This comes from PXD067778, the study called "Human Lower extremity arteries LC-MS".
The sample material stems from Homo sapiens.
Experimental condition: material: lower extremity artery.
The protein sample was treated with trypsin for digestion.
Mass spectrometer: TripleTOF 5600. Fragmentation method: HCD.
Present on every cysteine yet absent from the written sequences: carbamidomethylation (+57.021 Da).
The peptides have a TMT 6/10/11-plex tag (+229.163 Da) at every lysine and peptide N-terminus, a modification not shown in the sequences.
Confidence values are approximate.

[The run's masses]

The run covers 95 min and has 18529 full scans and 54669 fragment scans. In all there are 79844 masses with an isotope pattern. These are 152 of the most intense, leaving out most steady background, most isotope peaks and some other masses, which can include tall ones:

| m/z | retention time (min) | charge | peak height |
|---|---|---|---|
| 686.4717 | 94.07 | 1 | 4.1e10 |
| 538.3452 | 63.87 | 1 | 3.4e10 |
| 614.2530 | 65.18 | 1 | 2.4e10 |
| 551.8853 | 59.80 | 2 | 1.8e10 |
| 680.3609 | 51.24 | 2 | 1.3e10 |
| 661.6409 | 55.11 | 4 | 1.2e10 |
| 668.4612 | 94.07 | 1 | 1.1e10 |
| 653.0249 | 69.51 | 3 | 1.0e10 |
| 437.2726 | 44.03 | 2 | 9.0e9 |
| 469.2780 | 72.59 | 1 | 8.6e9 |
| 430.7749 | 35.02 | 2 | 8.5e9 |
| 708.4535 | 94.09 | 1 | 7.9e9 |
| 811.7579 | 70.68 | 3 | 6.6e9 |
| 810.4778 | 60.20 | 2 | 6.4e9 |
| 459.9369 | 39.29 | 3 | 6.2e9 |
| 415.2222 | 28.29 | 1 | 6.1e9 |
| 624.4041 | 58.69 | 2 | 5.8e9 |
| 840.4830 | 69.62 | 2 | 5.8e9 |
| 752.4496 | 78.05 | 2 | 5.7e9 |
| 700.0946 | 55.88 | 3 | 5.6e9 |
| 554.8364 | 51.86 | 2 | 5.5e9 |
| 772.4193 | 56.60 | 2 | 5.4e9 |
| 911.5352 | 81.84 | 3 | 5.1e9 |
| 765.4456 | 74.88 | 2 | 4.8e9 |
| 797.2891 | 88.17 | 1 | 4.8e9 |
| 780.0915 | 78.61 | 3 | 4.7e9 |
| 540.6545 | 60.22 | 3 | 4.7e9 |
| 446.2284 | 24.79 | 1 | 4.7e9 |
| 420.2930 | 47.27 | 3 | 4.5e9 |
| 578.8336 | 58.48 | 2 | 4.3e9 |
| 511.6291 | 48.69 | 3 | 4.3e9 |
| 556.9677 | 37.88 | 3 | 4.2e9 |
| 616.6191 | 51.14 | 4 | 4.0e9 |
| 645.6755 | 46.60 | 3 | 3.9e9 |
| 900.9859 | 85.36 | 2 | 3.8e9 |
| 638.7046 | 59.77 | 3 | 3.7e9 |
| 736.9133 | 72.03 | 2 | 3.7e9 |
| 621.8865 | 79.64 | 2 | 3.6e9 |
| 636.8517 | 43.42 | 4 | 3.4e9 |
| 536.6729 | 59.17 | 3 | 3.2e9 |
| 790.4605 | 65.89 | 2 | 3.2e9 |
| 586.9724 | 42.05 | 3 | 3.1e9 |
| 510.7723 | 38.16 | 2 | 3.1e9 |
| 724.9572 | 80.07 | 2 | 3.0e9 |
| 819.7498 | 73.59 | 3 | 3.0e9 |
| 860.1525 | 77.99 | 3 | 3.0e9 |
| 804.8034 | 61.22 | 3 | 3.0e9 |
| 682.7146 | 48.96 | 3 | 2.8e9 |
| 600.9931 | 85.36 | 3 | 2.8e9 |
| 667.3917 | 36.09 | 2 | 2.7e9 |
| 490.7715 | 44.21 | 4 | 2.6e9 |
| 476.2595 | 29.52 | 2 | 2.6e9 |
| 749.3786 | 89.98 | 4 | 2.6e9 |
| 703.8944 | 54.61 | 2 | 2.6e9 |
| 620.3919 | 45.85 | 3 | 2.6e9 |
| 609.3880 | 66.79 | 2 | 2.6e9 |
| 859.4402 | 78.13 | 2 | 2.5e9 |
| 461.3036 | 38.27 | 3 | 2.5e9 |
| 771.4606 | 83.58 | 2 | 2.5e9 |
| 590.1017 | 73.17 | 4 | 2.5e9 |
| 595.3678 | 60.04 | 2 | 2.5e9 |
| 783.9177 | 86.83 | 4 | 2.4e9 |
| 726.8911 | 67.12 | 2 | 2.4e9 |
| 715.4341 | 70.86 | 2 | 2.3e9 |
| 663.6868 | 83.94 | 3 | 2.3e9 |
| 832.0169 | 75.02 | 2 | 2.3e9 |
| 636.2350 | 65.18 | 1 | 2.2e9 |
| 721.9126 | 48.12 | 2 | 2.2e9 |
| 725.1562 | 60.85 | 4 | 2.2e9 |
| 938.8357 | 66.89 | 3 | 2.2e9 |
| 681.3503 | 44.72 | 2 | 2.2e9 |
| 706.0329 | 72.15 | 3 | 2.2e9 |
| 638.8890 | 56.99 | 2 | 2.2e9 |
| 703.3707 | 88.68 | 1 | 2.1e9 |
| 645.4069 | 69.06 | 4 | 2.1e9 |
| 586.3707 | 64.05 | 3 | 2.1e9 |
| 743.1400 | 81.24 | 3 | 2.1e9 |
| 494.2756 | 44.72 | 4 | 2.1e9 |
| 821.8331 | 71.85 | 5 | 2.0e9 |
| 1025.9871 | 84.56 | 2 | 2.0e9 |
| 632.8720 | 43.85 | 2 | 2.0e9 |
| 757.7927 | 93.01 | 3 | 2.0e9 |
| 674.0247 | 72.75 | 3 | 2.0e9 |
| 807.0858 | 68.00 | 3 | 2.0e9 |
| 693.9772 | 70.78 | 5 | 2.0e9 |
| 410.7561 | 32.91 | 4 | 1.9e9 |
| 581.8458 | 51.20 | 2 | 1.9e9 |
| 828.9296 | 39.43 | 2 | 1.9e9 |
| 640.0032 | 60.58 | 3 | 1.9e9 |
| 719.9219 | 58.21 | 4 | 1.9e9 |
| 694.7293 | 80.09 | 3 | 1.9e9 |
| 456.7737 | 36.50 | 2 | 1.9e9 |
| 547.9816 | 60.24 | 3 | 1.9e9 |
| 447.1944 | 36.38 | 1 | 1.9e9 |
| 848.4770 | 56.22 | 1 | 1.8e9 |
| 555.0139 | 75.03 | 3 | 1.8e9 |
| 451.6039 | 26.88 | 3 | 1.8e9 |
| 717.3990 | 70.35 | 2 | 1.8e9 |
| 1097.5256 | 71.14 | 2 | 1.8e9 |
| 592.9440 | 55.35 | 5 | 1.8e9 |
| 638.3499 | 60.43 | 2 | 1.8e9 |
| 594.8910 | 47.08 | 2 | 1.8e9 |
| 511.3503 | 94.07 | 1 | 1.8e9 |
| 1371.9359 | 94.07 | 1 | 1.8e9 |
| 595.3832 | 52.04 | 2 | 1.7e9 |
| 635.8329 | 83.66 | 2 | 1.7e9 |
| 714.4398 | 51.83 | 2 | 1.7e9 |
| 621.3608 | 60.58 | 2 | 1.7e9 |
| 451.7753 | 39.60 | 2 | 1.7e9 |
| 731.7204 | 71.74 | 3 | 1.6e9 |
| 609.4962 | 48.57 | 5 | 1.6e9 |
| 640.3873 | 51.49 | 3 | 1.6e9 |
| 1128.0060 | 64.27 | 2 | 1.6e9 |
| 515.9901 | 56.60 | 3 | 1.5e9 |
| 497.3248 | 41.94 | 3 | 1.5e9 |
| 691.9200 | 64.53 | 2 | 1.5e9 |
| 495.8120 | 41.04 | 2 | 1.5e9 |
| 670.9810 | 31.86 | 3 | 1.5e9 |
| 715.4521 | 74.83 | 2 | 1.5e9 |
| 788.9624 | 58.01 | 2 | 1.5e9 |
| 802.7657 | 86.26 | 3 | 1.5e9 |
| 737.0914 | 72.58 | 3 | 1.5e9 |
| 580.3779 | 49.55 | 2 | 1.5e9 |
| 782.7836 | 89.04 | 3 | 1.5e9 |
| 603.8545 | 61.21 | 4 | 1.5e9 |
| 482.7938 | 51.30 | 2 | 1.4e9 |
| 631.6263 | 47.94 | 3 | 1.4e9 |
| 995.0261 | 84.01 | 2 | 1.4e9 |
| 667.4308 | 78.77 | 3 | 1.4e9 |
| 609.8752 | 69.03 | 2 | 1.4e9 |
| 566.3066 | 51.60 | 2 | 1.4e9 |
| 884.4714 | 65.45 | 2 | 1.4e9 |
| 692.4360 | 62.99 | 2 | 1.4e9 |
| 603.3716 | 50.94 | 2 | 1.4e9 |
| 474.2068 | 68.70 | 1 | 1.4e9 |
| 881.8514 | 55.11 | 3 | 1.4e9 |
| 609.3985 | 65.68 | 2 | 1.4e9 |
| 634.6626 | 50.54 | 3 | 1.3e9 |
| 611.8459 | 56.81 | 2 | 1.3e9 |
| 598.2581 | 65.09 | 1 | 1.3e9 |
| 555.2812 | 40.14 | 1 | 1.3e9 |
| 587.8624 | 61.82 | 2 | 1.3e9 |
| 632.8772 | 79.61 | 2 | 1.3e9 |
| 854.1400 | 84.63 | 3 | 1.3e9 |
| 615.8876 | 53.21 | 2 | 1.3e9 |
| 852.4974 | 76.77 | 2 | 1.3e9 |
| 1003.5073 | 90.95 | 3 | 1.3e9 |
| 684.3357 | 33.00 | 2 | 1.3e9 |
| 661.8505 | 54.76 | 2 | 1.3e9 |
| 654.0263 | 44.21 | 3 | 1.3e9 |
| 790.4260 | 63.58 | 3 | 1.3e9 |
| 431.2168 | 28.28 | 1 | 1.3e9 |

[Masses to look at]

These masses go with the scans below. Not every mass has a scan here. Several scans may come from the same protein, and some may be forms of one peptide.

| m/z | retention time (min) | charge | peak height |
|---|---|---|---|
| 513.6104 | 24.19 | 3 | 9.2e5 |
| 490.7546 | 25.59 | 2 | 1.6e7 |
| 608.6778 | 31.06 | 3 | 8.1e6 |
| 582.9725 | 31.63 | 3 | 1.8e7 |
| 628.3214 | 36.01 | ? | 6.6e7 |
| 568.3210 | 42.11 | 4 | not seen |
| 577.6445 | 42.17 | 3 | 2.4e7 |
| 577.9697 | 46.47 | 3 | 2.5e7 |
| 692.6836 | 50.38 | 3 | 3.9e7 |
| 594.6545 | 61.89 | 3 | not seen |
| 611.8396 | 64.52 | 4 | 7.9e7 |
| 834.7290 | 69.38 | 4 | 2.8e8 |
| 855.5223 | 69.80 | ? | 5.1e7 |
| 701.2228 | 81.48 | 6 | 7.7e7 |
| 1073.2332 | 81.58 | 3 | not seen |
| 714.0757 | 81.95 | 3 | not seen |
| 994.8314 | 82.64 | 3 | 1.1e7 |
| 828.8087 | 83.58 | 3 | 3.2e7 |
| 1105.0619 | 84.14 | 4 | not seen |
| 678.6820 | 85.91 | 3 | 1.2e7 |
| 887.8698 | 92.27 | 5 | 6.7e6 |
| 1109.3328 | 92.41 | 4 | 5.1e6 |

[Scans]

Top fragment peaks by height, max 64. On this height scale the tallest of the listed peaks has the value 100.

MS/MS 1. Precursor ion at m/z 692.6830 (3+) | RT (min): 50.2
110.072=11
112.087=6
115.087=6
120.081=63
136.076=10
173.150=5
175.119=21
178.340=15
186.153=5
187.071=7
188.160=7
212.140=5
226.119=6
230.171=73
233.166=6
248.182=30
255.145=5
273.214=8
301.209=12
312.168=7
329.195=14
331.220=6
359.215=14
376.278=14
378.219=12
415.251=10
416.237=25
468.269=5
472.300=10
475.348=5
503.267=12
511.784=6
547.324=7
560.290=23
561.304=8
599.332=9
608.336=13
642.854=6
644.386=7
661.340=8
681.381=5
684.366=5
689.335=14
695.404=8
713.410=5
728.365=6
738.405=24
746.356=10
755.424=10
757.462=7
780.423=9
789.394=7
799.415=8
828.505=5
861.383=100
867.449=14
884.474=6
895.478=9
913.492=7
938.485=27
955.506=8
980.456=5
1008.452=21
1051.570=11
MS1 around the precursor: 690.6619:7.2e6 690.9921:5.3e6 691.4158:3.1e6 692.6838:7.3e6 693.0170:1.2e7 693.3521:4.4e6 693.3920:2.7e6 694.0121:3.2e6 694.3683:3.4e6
Ions assigned:
mz,ion
175.119,y1 +R
329.195,y3 +GP
755.424,y8
378.219,y8 2+
884.474,y9 +E
955.506,y10 +A
608.336,y12 2+ +FL
301.209,b1 +A
416.237,b2 +D
503.267,b3 +S
560.290,b4 +G
689.335,b5 +E
746.356,b6 +G
861.383,b7 +D
1008.452,b8 +F
255.145,y2-NH3
312.168,y3-NH3
468.269,y4-NH3
681.381,y7-NH3
738.405,y8-NH3
867.449,y9-NH3
938.485,y10-NH3
1051.570,y11-NH3
599.332,y12-H2O 2+
273.214,a1
661.340,a5
980.456,a8
187.071,internal-GE
112.087,imm. R-NH3
120.081,imm. F
230.171,whole tag
Suggested sequence: ADSGEGDFLAEGGGVRGPR
Match probability: 0.99
Protein: Fibrinogen alpha chain (FGA, P02671)

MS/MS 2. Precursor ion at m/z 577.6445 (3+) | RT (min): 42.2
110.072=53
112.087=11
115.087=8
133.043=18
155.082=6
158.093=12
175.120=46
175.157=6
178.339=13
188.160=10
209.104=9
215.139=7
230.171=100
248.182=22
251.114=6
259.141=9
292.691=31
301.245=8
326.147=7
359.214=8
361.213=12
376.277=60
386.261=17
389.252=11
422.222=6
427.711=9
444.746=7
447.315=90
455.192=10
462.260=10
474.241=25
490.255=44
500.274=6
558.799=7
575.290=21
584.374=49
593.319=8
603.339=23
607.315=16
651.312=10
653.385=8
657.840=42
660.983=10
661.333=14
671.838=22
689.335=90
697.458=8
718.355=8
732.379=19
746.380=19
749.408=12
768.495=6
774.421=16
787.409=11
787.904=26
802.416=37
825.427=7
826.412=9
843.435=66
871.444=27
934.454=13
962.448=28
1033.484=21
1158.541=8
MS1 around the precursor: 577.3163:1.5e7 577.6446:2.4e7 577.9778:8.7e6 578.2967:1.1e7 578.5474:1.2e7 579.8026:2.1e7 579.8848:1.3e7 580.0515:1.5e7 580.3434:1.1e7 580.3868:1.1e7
Ions assigned:
mz,ion
175.120,y1 +R
389.252,y3 +IT
746.380,y7
843.435,y8 +P
422.222,y8 2+
500.274,y9 2+ +R
361.213,b1 +M
490.255,b2 +E
603.339,b3 +L
732.379,b4 +E
444.746,b5 2+ +R
607.315,b9 2+
671.838,b10 2+ +E
158.093,y1-NH3
259.141,y2-NH3
825.427,y8-H2O
826.412,y8-NH3
462.260,a2
326.147,internal-PGGN
455.192,internal-PGGNE
112.087,imm. R-NH3
230.171,whole tag
Suggested sequence: MELERPGGNEITR
Match probability: 0.90
Protein: Fibrinogen alpha chain (FGA, P02671)

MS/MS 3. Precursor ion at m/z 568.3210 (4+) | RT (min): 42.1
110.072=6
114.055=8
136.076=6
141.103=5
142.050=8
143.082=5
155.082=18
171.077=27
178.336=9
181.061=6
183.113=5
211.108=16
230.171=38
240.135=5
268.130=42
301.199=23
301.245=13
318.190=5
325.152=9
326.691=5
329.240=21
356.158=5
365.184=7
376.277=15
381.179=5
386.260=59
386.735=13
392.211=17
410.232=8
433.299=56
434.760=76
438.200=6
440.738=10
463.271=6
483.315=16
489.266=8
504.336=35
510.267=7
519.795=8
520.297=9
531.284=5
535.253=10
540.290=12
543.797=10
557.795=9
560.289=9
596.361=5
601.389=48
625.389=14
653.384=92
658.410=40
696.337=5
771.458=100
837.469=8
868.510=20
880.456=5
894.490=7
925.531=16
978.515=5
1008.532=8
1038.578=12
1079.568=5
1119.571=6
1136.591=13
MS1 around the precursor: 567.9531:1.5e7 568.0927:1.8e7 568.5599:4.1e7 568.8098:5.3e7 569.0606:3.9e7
Ions assigned:
mz,ion
376.277,y1 +K
433.299,y2 +G
329.240,b1 +V
386.260,b2 +G
483.315,b3 +P
596.361,b4 +P(+15.99)
653.384,b5 +G
837.469,b7 +P(+15.99)A
894.490,b8 +G
301.245,a1
625.389,a5
268.130,internal-GPP(+15.99)
325.152,internal-GPP(+15.99)G
381.179,internal-PP(+15.99)GP(+15.99)
230.171,whole tag
Suggested sequence: VGPP(+15.99)GP(+15.99)AGAPGPAGPLGEPGK
Match probability: 0.30
Alternatives: anything else (0.70)
Protein: Collagen alpha-2(V) chain (COL5A2, P05997), if the peptide is right

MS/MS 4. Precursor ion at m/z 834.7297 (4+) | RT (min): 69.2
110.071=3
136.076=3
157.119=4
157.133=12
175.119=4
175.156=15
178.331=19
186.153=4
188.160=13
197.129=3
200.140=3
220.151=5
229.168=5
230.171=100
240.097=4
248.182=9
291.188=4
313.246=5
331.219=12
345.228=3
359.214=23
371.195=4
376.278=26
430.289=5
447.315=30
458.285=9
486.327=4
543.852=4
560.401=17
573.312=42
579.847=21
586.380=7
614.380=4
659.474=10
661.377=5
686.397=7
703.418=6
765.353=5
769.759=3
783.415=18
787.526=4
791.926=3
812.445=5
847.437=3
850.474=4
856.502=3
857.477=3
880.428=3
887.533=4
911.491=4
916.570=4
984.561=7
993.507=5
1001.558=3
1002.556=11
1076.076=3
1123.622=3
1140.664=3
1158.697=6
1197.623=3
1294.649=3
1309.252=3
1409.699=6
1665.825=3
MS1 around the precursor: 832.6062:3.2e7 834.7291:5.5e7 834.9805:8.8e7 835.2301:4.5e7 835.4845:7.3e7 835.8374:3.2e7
Ions assigned:
mz,ion
376.278,y1 +K
447.315,y2 +A
560.401,y3 +I
659.474,y4 +V
787.526,y5 +Q
916.570,y6 +E
359.214,b1 +E
458.285,b2 +V
573.312,b3 +D
686.397,b4 +L
1158.697,b6 +KD
579.847,b6 2+
661.377,b7 2+ +Y
783.415,b9 2+ +ED
847.437,b10 2+ +Q
769.759,b13 3+ +QKQ
850.474,b15 3+ +LE
1140.664,b6-H2O
331.219,a1
430.289,a2
371.195,internal-QLE
486.327,internal-QK
586.380,internal-DLK
136.076,imm. Y
230.171,whole tag
Suggested sequence: EVDLKDYEDQQKQLEQVIAK
Match probability: 0.99
Protein: Fibrinogen alpha chain (FGA, P02671)

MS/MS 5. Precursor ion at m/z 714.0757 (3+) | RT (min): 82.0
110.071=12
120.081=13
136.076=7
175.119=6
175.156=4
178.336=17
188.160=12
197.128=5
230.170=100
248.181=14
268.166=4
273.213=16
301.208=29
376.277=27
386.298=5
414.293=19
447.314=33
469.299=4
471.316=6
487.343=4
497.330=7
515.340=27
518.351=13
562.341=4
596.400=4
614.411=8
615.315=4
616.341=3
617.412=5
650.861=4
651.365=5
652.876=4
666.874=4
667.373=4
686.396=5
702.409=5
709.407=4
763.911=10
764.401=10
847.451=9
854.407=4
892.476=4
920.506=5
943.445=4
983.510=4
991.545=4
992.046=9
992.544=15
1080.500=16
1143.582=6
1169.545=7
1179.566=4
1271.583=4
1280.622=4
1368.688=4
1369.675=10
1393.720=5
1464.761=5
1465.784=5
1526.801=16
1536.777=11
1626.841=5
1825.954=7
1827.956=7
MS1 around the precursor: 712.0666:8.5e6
Ions assigned:
mz,ion
376.277,y1 +K
447.314,y2 +A
562.341,y3 +D
709.407,y4 +F
1526.801,y11
763.911,y11 2+
920.506,y14 2+ +LTV
301.208,b1 +A
414.293,b2 +L
515.340,b3 +T
614.411,b4 +V
497.330,b3-H2O
596.400,b4-H2O
273.213,a1
386.298,a2
487.343,a3
120.081,imm. F
230.170,whole tag
Suggested sequence: ALTVPELTQQVFDAK and a sodium ion in place of a proton (+21.982 Da), position not fixed by the fragments
Match probability: 0.90
Protein: Tubulin beta chain (TUBB, P07437)

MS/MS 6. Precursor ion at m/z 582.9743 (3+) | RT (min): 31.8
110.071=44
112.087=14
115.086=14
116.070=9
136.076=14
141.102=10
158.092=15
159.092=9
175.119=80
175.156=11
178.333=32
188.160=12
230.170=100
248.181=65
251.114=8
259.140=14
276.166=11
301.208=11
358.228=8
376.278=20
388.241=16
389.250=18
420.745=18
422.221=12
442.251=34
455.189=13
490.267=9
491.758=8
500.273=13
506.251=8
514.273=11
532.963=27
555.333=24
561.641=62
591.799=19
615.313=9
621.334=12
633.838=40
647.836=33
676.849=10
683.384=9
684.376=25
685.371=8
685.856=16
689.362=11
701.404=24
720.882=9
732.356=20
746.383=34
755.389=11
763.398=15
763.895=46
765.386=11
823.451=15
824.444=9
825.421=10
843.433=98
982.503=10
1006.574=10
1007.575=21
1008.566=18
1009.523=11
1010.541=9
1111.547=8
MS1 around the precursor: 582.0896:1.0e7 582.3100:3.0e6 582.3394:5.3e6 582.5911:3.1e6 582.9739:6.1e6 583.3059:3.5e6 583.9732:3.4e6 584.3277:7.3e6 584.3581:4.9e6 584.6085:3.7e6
Against scan 2, the neutral mass is about 15.99 Da heavier. Shared peaks include that scan's y1, y3, y7, y8, y8 2+ and y9 2+. Shifted by that mass, divided by the ion's charge: scan 2's b2 to 506.251, b9 2+ to 615.313.
Ions assigned:
mz,ion
175.119,y1 +R
276.166,y2 +T
389.250,y3 +I
689.362,y6 +GNE
746.383,y7 +G
843.433,y8 +P
422.221,y8 2+
500.273,y9 2+ +R
621.334,y11 2+ +LE
685.856,y12 2+ +E
506.251,b2 +M(+15.99)E
615.313,b9 2+
158.092,y1-NH3
259.140,y2-NH3
825.421,y8-H2O
982.503,y9-NH3
491.758,y9-NH3 2+
1111.547,y10-NH3
676.849,y12-H2O 2+
442.251,b2-CH4SO
555.333,b3-CH4SO
684.376,b4-CH4SO
561.641,precursor-CH4SO 3+
455.189,internal-PGGNE
112.087,imm. R-NH3
230.170,whole tag
Suggested sequence: M(+15.99)ELERPGGNEITR
Match probability: 0.99
Protein: Fibrinogen alpha chain (FGA, P02671)

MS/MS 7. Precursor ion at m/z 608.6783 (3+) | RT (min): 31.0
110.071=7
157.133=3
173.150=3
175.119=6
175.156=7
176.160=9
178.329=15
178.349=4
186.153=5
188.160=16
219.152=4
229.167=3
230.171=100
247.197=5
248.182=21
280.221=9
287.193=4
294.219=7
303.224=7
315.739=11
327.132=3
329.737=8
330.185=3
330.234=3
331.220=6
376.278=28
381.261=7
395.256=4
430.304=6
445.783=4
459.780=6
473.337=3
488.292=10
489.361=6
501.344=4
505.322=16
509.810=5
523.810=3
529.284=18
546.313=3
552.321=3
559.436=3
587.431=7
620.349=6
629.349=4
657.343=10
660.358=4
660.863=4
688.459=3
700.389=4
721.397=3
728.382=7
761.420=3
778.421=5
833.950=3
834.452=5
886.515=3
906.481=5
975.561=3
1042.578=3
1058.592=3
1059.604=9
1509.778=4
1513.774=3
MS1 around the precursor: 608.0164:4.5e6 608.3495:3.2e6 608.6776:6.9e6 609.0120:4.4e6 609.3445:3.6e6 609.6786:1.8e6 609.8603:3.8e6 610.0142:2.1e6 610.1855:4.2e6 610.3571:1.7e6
Ions assigned:
mz,ion
376.278,y1 +K
505.322,y2 +E
620.349,y3 +D
721.397,y4 +T
778.421,y5 +G
906.481,y7 +GA
587.431,b1 +K
294.219,b1 2+
329.737,b2 2+ +A
395.256,b3 2+ +M
459.780,b4 2+ +E
488.292,b5 2+ +G
523.810,b6 2+ +A
552.321,b7 2+ +G
660.358,b9 2+ +TD
559.436,a1
230.171,whole tag
660.863,b9 2+ 13C
Suggested sequence: KAMEGAGTDEK
Match probability: 0.99
Protein: Annexin A6 (ANXA6, P08133)

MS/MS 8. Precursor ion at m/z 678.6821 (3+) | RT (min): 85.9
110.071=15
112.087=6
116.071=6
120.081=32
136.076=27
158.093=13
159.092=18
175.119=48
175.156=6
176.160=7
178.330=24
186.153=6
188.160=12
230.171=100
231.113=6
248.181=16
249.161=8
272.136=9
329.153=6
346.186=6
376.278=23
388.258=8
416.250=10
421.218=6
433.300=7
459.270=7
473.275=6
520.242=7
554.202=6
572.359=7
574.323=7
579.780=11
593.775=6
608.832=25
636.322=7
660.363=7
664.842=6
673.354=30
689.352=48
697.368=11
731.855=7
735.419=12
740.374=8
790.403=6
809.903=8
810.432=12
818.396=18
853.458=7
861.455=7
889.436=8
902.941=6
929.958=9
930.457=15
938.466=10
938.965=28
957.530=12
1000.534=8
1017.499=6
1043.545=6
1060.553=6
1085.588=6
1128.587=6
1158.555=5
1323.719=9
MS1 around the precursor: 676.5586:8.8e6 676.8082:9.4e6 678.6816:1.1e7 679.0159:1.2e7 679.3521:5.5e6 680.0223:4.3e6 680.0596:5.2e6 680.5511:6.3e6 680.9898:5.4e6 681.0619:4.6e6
Ions assigned: nothing assigned
Suggested sequence: unidentified

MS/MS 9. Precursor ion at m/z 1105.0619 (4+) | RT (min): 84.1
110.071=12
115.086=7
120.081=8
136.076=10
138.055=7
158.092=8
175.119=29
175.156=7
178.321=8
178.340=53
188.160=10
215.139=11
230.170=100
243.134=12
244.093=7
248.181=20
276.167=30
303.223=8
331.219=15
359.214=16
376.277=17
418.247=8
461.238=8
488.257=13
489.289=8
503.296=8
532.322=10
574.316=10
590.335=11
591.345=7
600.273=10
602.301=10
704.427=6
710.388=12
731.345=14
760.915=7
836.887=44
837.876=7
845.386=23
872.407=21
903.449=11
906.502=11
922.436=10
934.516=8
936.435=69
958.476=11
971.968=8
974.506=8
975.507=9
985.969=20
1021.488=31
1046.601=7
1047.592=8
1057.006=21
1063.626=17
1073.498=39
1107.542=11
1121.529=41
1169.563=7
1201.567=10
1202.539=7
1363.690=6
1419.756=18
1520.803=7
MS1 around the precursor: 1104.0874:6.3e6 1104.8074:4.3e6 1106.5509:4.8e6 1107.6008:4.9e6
Ions assigned:
mz,ion
175.119,y1 +R
276.167,y2 +T
1063.626,y7
532.322,y7 2+
1419.756,y11
710.388,y11 2+
1520.803,y12 +T
760.915,y12 2+
359.214,b1 +E
488.257,b2 +E
602.301,b4 +GG
731.345,b5 +E
845.386,b6 +N
958.476,b7 +L
1073.498,b8 +D
1201.567,b9 +Q
836.887,b13 2+
872.407,b14 2+ +A
936.435,b15 2+ +Q
985.969,b16 2+ +V
1021.488,b17 2+ +A
1057.006,b18 2+ +A
1121.529,b19 2+ +E
158.092,y1-NH3
1046.601,y7-NH3
1169.563,b20-NH3 2+
331.219,a1
215.139,internal-EI-CO
243.134,internal-EI
244.093,internal-EN
230.170,whole tag
Suggested sequence: EEGGENLDQAREDAQVAAEILEIADTPSGDKTSLETR with an M+1 precursor
Match probability: 0.99
Protein: Annexin A6 (ANXA6, P08133)

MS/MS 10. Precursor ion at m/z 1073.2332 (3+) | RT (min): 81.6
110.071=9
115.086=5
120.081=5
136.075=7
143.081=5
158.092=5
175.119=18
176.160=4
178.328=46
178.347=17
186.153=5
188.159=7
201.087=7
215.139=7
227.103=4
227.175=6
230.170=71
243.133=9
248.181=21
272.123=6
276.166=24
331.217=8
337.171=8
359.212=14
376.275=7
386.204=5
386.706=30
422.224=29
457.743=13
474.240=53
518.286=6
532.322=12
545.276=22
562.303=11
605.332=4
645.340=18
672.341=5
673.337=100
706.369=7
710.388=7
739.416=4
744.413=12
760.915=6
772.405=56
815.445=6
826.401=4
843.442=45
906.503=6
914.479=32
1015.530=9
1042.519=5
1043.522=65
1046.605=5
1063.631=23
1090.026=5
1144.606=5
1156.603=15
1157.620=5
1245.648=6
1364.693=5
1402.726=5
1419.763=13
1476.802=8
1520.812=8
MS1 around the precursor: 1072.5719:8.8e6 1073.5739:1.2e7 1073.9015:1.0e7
Ions assigned:
mz,ion
175.119,y1 +R
276.166,y2 +T
605.332,y5 +SLE
706.369,y6 +T
1063.631,y7 +K
532.322,y7 2+
1419.763,y11
710.388,y11 2+
1520.812,y12 +T
760.915,y12 2+
359.212,b1 +E
474.240,b2 +D
545.276,b3 +A
673.337,b4 +Q
772.405,b5 +V
843.442,b6 +A
914.479,b7 +A
1043.522,b8 +E
1156.603,b9 +I
158.092,y1-NH3
1046.605,y7-NH3
1402.726,y11-NH3
331.217,a1
645.340,a4
744.413,a5
815.445,a6
1015.530,a8
115.086,internal-AA-CO
143.081,internal-AA
201.087,internal-AE
215.139,internal-EI-CO
227.175,internal-IL
243.133,internal-EI
272.123,internal-AAE
230.170,whole tag
Suggested sequence: EDAQVAAEILEIADTPSGDKTSLETR
Match probability: 0.99
Protein: Annexin A6 (ANXA6, P08133)

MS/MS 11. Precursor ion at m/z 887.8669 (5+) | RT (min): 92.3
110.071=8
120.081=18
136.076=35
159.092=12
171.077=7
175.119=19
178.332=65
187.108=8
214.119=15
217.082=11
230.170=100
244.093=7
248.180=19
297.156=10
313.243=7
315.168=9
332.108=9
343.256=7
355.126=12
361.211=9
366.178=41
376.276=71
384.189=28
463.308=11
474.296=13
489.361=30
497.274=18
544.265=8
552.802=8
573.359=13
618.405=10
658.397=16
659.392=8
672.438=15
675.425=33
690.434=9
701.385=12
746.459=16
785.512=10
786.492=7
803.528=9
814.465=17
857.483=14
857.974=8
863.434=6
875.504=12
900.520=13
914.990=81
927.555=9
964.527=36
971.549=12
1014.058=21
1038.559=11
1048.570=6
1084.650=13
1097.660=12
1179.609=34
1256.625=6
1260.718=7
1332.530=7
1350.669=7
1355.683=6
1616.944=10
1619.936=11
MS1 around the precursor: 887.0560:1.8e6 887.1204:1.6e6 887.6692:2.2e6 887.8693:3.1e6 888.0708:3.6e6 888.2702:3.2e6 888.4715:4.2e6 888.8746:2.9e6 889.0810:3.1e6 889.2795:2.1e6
Ions assigned:
mz,ion
376.276,y1 +K
489.361,y2 +L
618.405,y3 +E
675.425,y4 +G
746.459,y5 +A
875.504,y6 +E
1038.559,y7 +Y
361.211,b1 +M
474.296,b2 +L
573.359,b3 +V
672.438,b4 +V
785.512,b5 +L
857.483,b13 2+
914.990,b14 2+ +D
964.527,b15 2+ +V
1014.058,b16 2+ +V
1179.609,b19 2+ +SED
658.397,y4-NH3
1048.570,b17-H2O 2+
187.108,internal-VS
217.082,internal-SE
244.093,internal-QD
332.108,internal-SED
136.076,imm. Y
230.170,whole tag
Suggested sequence: MLVVLLQGTREEDDVVSEDLVQQDVQDLYEAGELK with an M+1 precursor
Match probability: 0.80
Alternatives: MLVVLLQGTREEDDVVSEDLVQQ(+0.98)DVQDLYEAGELK (0.05); MLVVLLQGTREEDDVVSEDLVQ(+0.98)QDVQDLYEAGELK (0.05); MLVVLLQGTREEDDVVSEDLVQQDVQ(+0.98)DLYEAGELK (0.05)
Protein: Annexin A6 (ANXA6, P08133)

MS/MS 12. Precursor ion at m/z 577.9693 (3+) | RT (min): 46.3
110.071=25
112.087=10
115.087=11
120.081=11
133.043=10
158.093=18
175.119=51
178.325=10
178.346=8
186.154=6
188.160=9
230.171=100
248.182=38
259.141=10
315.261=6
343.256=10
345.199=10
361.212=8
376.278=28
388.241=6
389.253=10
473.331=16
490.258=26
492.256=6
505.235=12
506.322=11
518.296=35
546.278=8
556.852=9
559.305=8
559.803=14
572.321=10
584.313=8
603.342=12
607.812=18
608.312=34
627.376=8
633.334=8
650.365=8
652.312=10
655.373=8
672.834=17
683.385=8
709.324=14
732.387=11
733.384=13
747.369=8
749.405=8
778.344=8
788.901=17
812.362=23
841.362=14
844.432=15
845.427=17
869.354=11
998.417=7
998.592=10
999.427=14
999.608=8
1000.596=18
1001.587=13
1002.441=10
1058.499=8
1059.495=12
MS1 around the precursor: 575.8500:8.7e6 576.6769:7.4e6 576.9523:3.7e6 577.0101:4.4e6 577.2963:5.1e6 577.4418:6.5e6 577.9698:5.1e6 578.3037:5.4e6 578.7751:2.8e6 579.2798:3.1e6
Relative to scan 2, this peptide measures about 0.97 Da heavier. Recurring here: scan 2's b1, b2, b3, b4, y1 and y3. Moved by the same mass, divided by the ion's charge: scan 2's b9 2+ to 607.812, y7 to 747.369.
Ions assigned:
mz,ion
175.119,y1 +R
389.253,y3 +IT
518.296,y4 +E
633.334,y5 +N(+0.98)
747.369,y7 +GG
844.432,y8 +P
361.212,b1 +M
490.258,b2 +E
603.342,b3 +L
732.387,b4 +E
607.812,b9 2+
158.093,y1-NH3
259.141,y2-NH3
492.256,y9-NH3 2+
112.087,imm. R-NH3
230.171,whole tag
Suggested sequence: MELERPGGN(+0.98)EITR
Match probability: 0.99
Protein: Fibrinogen alpha chain (FGA, P02671)

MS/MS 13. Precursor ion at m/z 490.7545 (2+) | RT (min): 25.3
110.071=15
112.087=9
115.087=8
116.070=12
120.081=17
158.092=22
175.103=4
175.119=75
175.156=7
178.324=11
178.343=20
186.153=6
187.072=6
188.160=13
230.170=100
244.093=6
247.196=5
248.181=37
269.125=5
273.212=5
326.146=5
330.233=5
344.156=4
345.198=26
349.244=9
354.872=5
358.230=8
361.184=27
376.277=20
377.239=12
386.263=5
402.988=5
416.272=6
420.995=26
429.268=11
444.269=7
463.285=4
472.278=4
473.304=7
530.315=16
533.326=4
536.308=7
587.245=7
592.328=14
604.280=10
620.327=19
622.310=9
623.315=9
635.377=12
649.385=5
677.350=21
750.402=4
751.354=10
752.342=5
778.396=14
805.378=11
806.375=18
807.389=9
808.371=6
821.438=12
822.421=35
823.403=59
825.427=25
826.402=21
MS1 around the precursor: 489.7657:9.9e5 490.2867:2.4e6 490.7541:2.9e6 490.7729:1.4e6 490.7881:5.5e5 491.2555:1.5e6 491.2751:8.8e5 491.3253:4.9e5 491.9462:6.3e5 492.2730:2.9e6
Ions assigned:
mz,ion
175.119,y1 +R
361.184,y3 +GE
358.230,b2 +GA
620.327,b4 +DF
677.350,b5 +G
158.092,y1-NH3
344.156,y3-NH3
330.233,a2
592.328,a4
112.087,imm. R-NH3
120.081,imm. F
230.170,whole tag
Suggested sequence: GADFGER
Match probability: 0.85
Alternatives: anything else (0.15)
Protein: Homeobox protein Hox-C11 (HOXC11, O43248)

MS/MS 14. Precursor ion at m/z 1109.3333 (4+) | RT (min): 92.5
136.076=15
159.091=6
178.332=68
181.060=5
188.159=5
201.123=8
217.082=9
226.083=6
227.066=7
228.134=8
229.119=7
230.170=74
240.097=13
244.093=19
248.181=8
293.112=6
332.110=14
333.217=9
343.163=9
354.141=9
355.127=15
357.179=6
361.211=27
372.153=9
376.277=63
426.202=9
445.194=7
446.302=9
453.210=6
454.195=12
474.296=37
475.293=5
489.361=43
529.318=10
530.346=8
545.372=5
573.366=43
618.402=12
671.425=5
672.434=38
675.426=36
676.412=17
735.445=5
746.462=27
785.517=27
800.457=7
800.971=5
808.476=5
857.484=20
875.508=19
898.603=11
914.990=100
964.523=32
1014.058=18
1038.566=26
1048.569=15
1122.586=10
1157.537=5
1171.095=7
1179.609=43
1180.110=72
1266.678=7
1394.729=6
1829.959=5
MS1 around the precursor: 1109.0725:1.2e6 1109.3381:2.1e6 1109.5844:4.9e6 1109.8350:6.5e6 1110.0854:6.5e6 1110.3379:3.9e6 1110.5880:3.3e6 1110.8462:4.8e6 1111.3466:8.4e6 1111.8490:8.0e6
Ions assigned:
mz,ion
376.277,y1 +K
489.361,y2 +L
618.402,y3 +E
675.426,y4 +G
746.462,y5 +A
875.508,y6 +E
1038.566,y7 +Y
1266.678,y9 +DL
1394.729,y10 +Q
361.211,b1 +M
474.296,b2 +L
573.366,b3 +V
672.434,b4 +V
785.517,b5 +L
898.603,b6 +L
735.445,b11 2+
914.990,b14 2+ +EDD
964.523,b15 2+ +V
1014.058,b16 2+ +V
1179.609,b19 2+ +SED
1048.569,b17-H2O 2+
1171.095,b19-NH3 2+
333.217,a1
446.302,a2
545.372,a3
201.123,internal-DL-CO
217.082,internal-SE
228.134,internal-VQ
229.119,internal-DL
244.093,internal-QD
293.112,internal-YE
332.110,internal-SED
343.163,internal-QDV
357.179,internal-QDL
372.153,internal-QQD
445.194,internal-SEDL
136.076,imm. Y
230.170,whole tag
1180.110,b19 2+ 13C
Suggested sequence: MLVVLLQGTREEDDVVSEDLVQQDVQDLYEAGELK
Match probability: 0.99
Protein: Annexin A6 (ANXA6, P08133)

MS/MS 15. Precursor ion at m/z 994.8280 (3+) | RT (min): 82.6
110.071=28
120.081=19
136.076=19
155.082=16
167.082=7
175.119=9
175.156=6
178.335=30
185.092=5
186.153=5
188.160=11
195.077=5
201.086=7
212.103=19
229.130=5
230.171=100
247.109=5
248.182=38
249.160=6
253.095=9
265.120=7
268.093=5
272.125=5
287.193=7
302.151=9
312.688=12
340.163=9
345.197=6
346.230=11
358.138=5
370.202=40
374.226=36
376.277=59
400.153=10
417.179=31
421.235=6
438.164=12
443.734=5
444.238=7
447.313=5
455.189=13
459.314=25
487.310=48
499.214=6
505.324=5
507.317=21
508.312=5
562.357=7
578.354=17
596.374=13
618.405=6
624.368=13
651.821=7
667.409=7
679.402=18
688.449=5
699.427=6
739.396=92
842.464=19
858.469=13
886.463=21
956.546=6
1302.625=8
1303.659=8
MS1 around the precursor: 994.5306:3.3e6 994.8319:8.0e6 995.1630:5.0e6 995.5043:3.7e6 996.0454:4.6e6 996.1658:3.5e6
Ions assigned:
mz,ion
376.277,y1 +K
507.317,y2 +M
578.354,y3 +A
679.402,y4 +T
842.464,y5 +Y
287.193,b1 +G
374.226,b2 +S
487.310,b3 +I
624.368,b4 +H
312.688,b4 2+
739.396,b5 +D
370.202,b5 2+
886.463,b6 +F
443.734,b6 2+
1302.625,b10
651.821,b10 2+
346.230,a2
459.314,a3
596.374,a4
858.469,a6
155.082,internal-PG
201.086,internal-AE
212.103,internal-PN
247.109,internal-YT-H2O
253.095,internal-HD
265.120,internal-YT
272.125,internal-AEA
302.151,internal-FPG
340.163,internal-PNQ
358.138,internal-NQD
417.179,internal-DFPG
455.189,internal-DPNQ
110.071,imm. H
120.081,imm. F
136.076,imm. Y
230.171,whole tag
Suggested sequence: GSIHDFPGFDPNQDAEALYTAMK
Match probability: 0.99
Protein: Annexin A6 (ANXA6, P08133)

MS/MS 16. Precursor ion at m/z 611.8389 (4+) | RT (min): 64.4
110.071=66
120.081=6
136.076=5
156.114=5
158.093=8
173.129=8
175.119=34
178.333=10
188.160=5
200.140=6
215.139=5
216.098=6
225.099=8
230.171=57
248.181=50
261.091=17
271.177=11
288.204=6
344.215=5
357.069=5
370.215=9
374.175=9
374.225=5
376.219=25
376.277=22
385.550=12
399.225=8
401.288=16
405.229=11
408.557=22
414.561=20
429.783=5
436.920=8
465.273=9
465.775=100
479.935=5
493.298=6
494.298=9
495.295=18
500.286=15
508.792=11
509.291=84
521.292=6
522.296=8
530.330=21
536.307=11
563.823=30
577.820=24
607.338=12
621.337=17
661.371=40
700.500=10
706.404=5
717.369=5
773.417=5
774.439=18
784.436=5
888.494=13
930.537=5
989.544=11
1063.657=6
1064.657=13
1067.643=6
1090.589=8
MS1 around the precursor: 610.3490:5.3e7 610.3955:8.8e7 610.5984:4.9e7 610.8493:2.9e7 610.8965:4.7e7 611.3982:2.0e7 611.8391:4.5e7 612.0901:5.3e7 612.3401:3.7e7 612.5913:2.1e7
Ions assigned:
mz,ion
175.119,y1 +R
288.204,y2 +L
401.288,y3 +I
530.330,y4 +E
661.371,y5 +M
888.494,y7 +NI
989.544,y8 +T
1090.589,y9 +T
344.215,b1 +N
930.537,b4 +NKD
465.775,b4 2+
509.291,b5 2+ +S
577.820,b6 2+ +H
385.550,b6 3+
621.337,b7 2+ +S
414.561,b7 3+
158.093,y1-NH3
271.177,y2-NH3
500.286,b5-H2O 2+
607.338,precursor-H2O 4+
215.139,internal-LT
216.098,internal-TN
225.099,internal-SH
261.091,internal-ME
374.175,internal-IME
110.071,imm. H
230.171,whole tag
Suggested sequence: NNKDSHSLTTNIMEILR
Match probability: 0.99
Protein: Fibrinogen alpha chain (FGA, P02671)

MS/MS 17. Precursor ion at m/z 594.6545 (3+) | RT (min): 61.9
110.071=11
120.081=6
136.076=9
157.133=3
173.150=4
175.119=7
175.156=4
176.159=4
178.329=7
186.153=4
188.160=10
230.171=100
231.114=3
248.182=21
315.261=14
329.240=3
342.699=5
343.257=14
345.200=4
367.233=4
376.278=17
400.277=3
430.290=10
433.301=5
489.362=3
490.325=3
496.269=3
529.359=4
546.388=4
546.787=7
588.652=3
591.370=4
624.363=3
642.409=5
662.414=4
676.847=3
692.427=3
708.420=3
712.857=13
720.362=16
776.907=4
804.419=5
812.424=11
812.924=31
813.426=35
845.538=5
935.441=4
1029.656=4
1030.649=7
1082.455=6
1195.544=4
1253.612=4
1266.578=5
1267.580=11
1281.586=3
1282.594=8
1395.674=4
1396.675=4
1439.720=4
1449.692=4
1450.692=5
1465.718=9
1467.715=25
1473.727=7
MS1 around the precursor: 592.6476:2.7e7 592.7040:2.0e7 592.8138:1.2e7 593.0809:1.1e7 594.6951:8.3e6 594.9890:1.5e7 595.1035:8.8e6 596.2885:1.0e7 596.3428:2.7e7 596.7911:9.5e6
Ions assigned:
mz,ion
376.278,y1 +K
433.301,y2 +G
490.325,y3 +G
591.370,y4 +T
662.414,y5 +A
813.426,y6 +E(+21.98)
1253.612,y9 +YYN
676.847,y10 2+ +V
1439.720,y11 +S
720.362,y11 2+
343.257,b1 +I
430.290,b2 +S
529.359,b3 +V
692.427,b4 +Y
315.261,a1
588.652,precursor-H2O 3+
136.076,imm. Y
230.171,whole tag
Suggested sequence: ISVYYNEATGGK and a sodium ion in place of a proton (+21.982 Da), position not fixed by the fragments
Match probability: 0.90
Protein: Tubulin beta chain (TUBB, P07437)

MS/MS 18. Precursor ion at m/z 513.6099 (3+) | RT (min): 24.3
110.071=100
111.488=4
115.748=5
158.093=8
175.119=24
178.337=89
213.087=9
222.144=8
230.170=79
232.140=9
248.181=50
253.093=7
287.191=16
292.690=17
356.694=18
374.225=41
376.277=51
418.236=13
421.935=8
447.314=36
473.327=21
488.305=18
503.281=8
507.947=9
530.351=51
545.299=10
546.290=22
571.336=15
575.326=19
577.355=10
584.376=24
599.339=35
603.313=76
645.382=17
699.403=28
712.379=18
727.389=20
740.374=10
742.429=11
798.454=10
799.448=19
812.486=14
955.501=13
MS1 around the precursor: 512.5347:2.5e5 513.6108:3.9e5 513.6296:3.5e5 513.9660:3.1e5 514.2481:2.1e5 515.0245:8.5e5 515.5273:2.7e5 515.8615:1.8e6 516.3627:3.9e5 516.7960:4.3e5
Ions assigned:
mz,ion
376.277,y1 +K
473.327,y2 +P
530.351,y3 +G
645.382,y4 +D
742.429,y5 +P
799.448,y6 +G
287.191,b1 +G
418.236,b2 +M
546.290,b4 +AG
603.313,b5 +G
740.374,b6 +H
712.379,a6
110.071,imm. H
230.170,whole tag
Suggested sequence: GMAGGHGPDGPK
Match probability: 0.99
Protein: Collagen alpha-2(V) chain (COL5A2, P05997)

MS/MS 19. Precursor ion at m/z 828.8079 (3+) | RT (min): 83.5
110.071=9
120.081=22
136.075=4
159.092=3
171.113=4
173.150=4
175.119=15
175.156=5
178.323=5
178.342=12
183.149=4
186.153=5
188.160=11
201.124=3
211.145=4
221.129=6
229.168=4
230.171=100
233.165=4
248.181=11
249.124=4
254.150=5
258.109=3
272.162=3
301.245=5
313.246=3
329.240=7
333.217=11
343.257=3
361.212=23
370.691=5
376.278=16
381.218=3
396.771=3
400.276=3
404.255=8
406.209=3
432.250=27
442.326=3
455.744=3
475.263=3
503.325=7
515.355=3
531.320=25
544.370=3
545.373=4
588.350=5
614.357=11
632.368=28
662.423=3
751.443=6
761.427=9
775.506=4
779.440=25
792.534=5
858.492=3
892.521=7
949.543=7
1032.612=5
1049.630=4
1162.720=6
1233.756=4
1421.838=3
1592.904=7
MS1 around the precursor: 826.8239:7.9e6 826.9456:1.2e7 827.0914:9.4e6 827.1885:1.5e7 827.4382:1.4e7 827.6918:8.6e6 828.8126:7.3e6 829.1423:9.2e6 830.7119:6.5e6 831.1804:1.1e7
Ions assigned:
mz,ion
175.119,y1 +R
792.534,y4 +LFK
396.771,y4 2+
1049.630,y6 +QE
1162.720,y7 +I
1233.756,y8 +A
1421.838,y10 +ST
1592.904,y12 +GN
361.212,b1 +M
432.250,b2 +A
531.320,b3 +V
632.368,b4 +T
779.440,b5 +F
892.521,b6 +I
949.543,b7 +G
515.355,y2-NH3
662.423,y3-NH3
775.506,y4-NH3
1032.612,y6-NH3
614.357,b4-H2O
761.427,b5-H2O
333.217,a1
404.255,a2
503.325,a3
751.443,a5
171.113,internal-AV
201.124,internal-VT
221.129,internal-TF-CO
249.124,internal-TF
254.150,internal-AVT-H2O
258.109,internal-QE
272.162,internal-AVT
120.081,imm. F
230.171,whole tag
Suggested sequence: MAVTFIGNSTAIQELFKR
Match probability: 0.99
Protein: Tubulin beta chain (TUBB, P07437)

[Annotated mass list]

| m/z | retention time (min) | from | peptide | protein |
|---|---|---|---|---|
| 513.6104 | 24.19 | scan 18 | GMAGGHGPDGPK | COL5A2 |
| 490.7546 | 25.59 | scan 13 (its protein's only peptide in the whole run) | GADFGER | HOXC11 (rests on one peptide) |
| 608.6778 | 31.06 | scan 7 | KAMEGAGTDEK | ANXA6 |
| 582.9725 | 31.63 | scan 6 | M(+15.99)ELERPGGNEITR | FGA |
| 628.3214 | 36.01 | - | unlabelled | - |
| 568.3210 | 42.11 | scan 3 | VGPP(+15.99)GP(+15.99)AGAPGPAGPLGEPGK (only a guess) | COL5A2, if the peptide is right |
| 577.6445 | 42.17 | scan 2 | MELERPGGNEITR | FGA |
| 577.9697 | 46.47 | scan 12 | MELERPGGN(+0.98)EITR | FGA |
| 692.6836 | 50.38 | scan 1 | ADSGEGDFLAEGGGVRGPR | FGA |
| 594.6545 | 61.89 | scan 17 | ISVYYNEATGGK with a sodium ion in place of a proton (+21.982 Da); the site is not settled | TUBB |
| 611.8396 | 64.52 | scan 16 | NNKDSHSLTTNIMEILR | FGA |
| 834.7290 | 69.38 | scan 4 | EVDLKDYEDQQKQLEQVIAK | FGA |
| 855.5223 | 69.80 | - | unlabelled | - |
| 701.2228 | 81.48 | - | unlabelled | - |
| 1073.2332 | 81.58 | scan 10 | EDAQVAAEILEIADTPSGDKTSLETR | ANXA6 |
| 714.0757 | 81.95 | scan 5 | ALTVPELTQQVFDAK, carrying a sodium ion in place of a proton (+21.982 Da) at an undetermined site | TUBB |
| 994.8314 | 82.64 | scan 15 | GSIHDFPGFDPNQDAEALYTAMK | ANXA6 |
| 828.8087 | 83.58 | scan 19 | MAVTFIGNSTAIQELFKR | TUBB |
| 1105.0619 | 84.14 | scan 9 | EEGGENLDQAREDAQVAAEILEIADTPSGDKTSLETR with an M+1 precursor | ANXA6 |
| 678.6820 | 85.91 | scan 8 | unlabelled | - |
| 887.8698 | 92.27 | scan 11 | MLVVLLQGTREEDDVVSEDLVQQDVQDLYEAGELK with an M+1 precursor (uncertain) | ANXA6 |
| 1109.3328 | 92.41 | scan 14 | MLVVLLQGTREEDDVVSEDLVQQDVQDLYEAGELK | ANXA6 |

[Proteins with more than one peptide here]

- Scans 1, 2, 4, 6, 12 and 16: 4 peptides of Fibrinogen alpha chain (FGA, P02671). These scans cover residues 20-38, 98-114, 191-210 and 259-271 of its 866 residues.
- Scans 5, 17 and 19: 3 peptides of Tubulin beta chain (TUBB, P07437). These scans cover residues 47-58, 283-297 and 363-380 of its 444 residues.
- Scans 7, 9, 10, 11, 14 and 15: 5 peptides of Annexin A6 (ANXA6, P08133). These scans cover residues 12-34, 157-191, 446-456 and 510-546 of its 673 residues.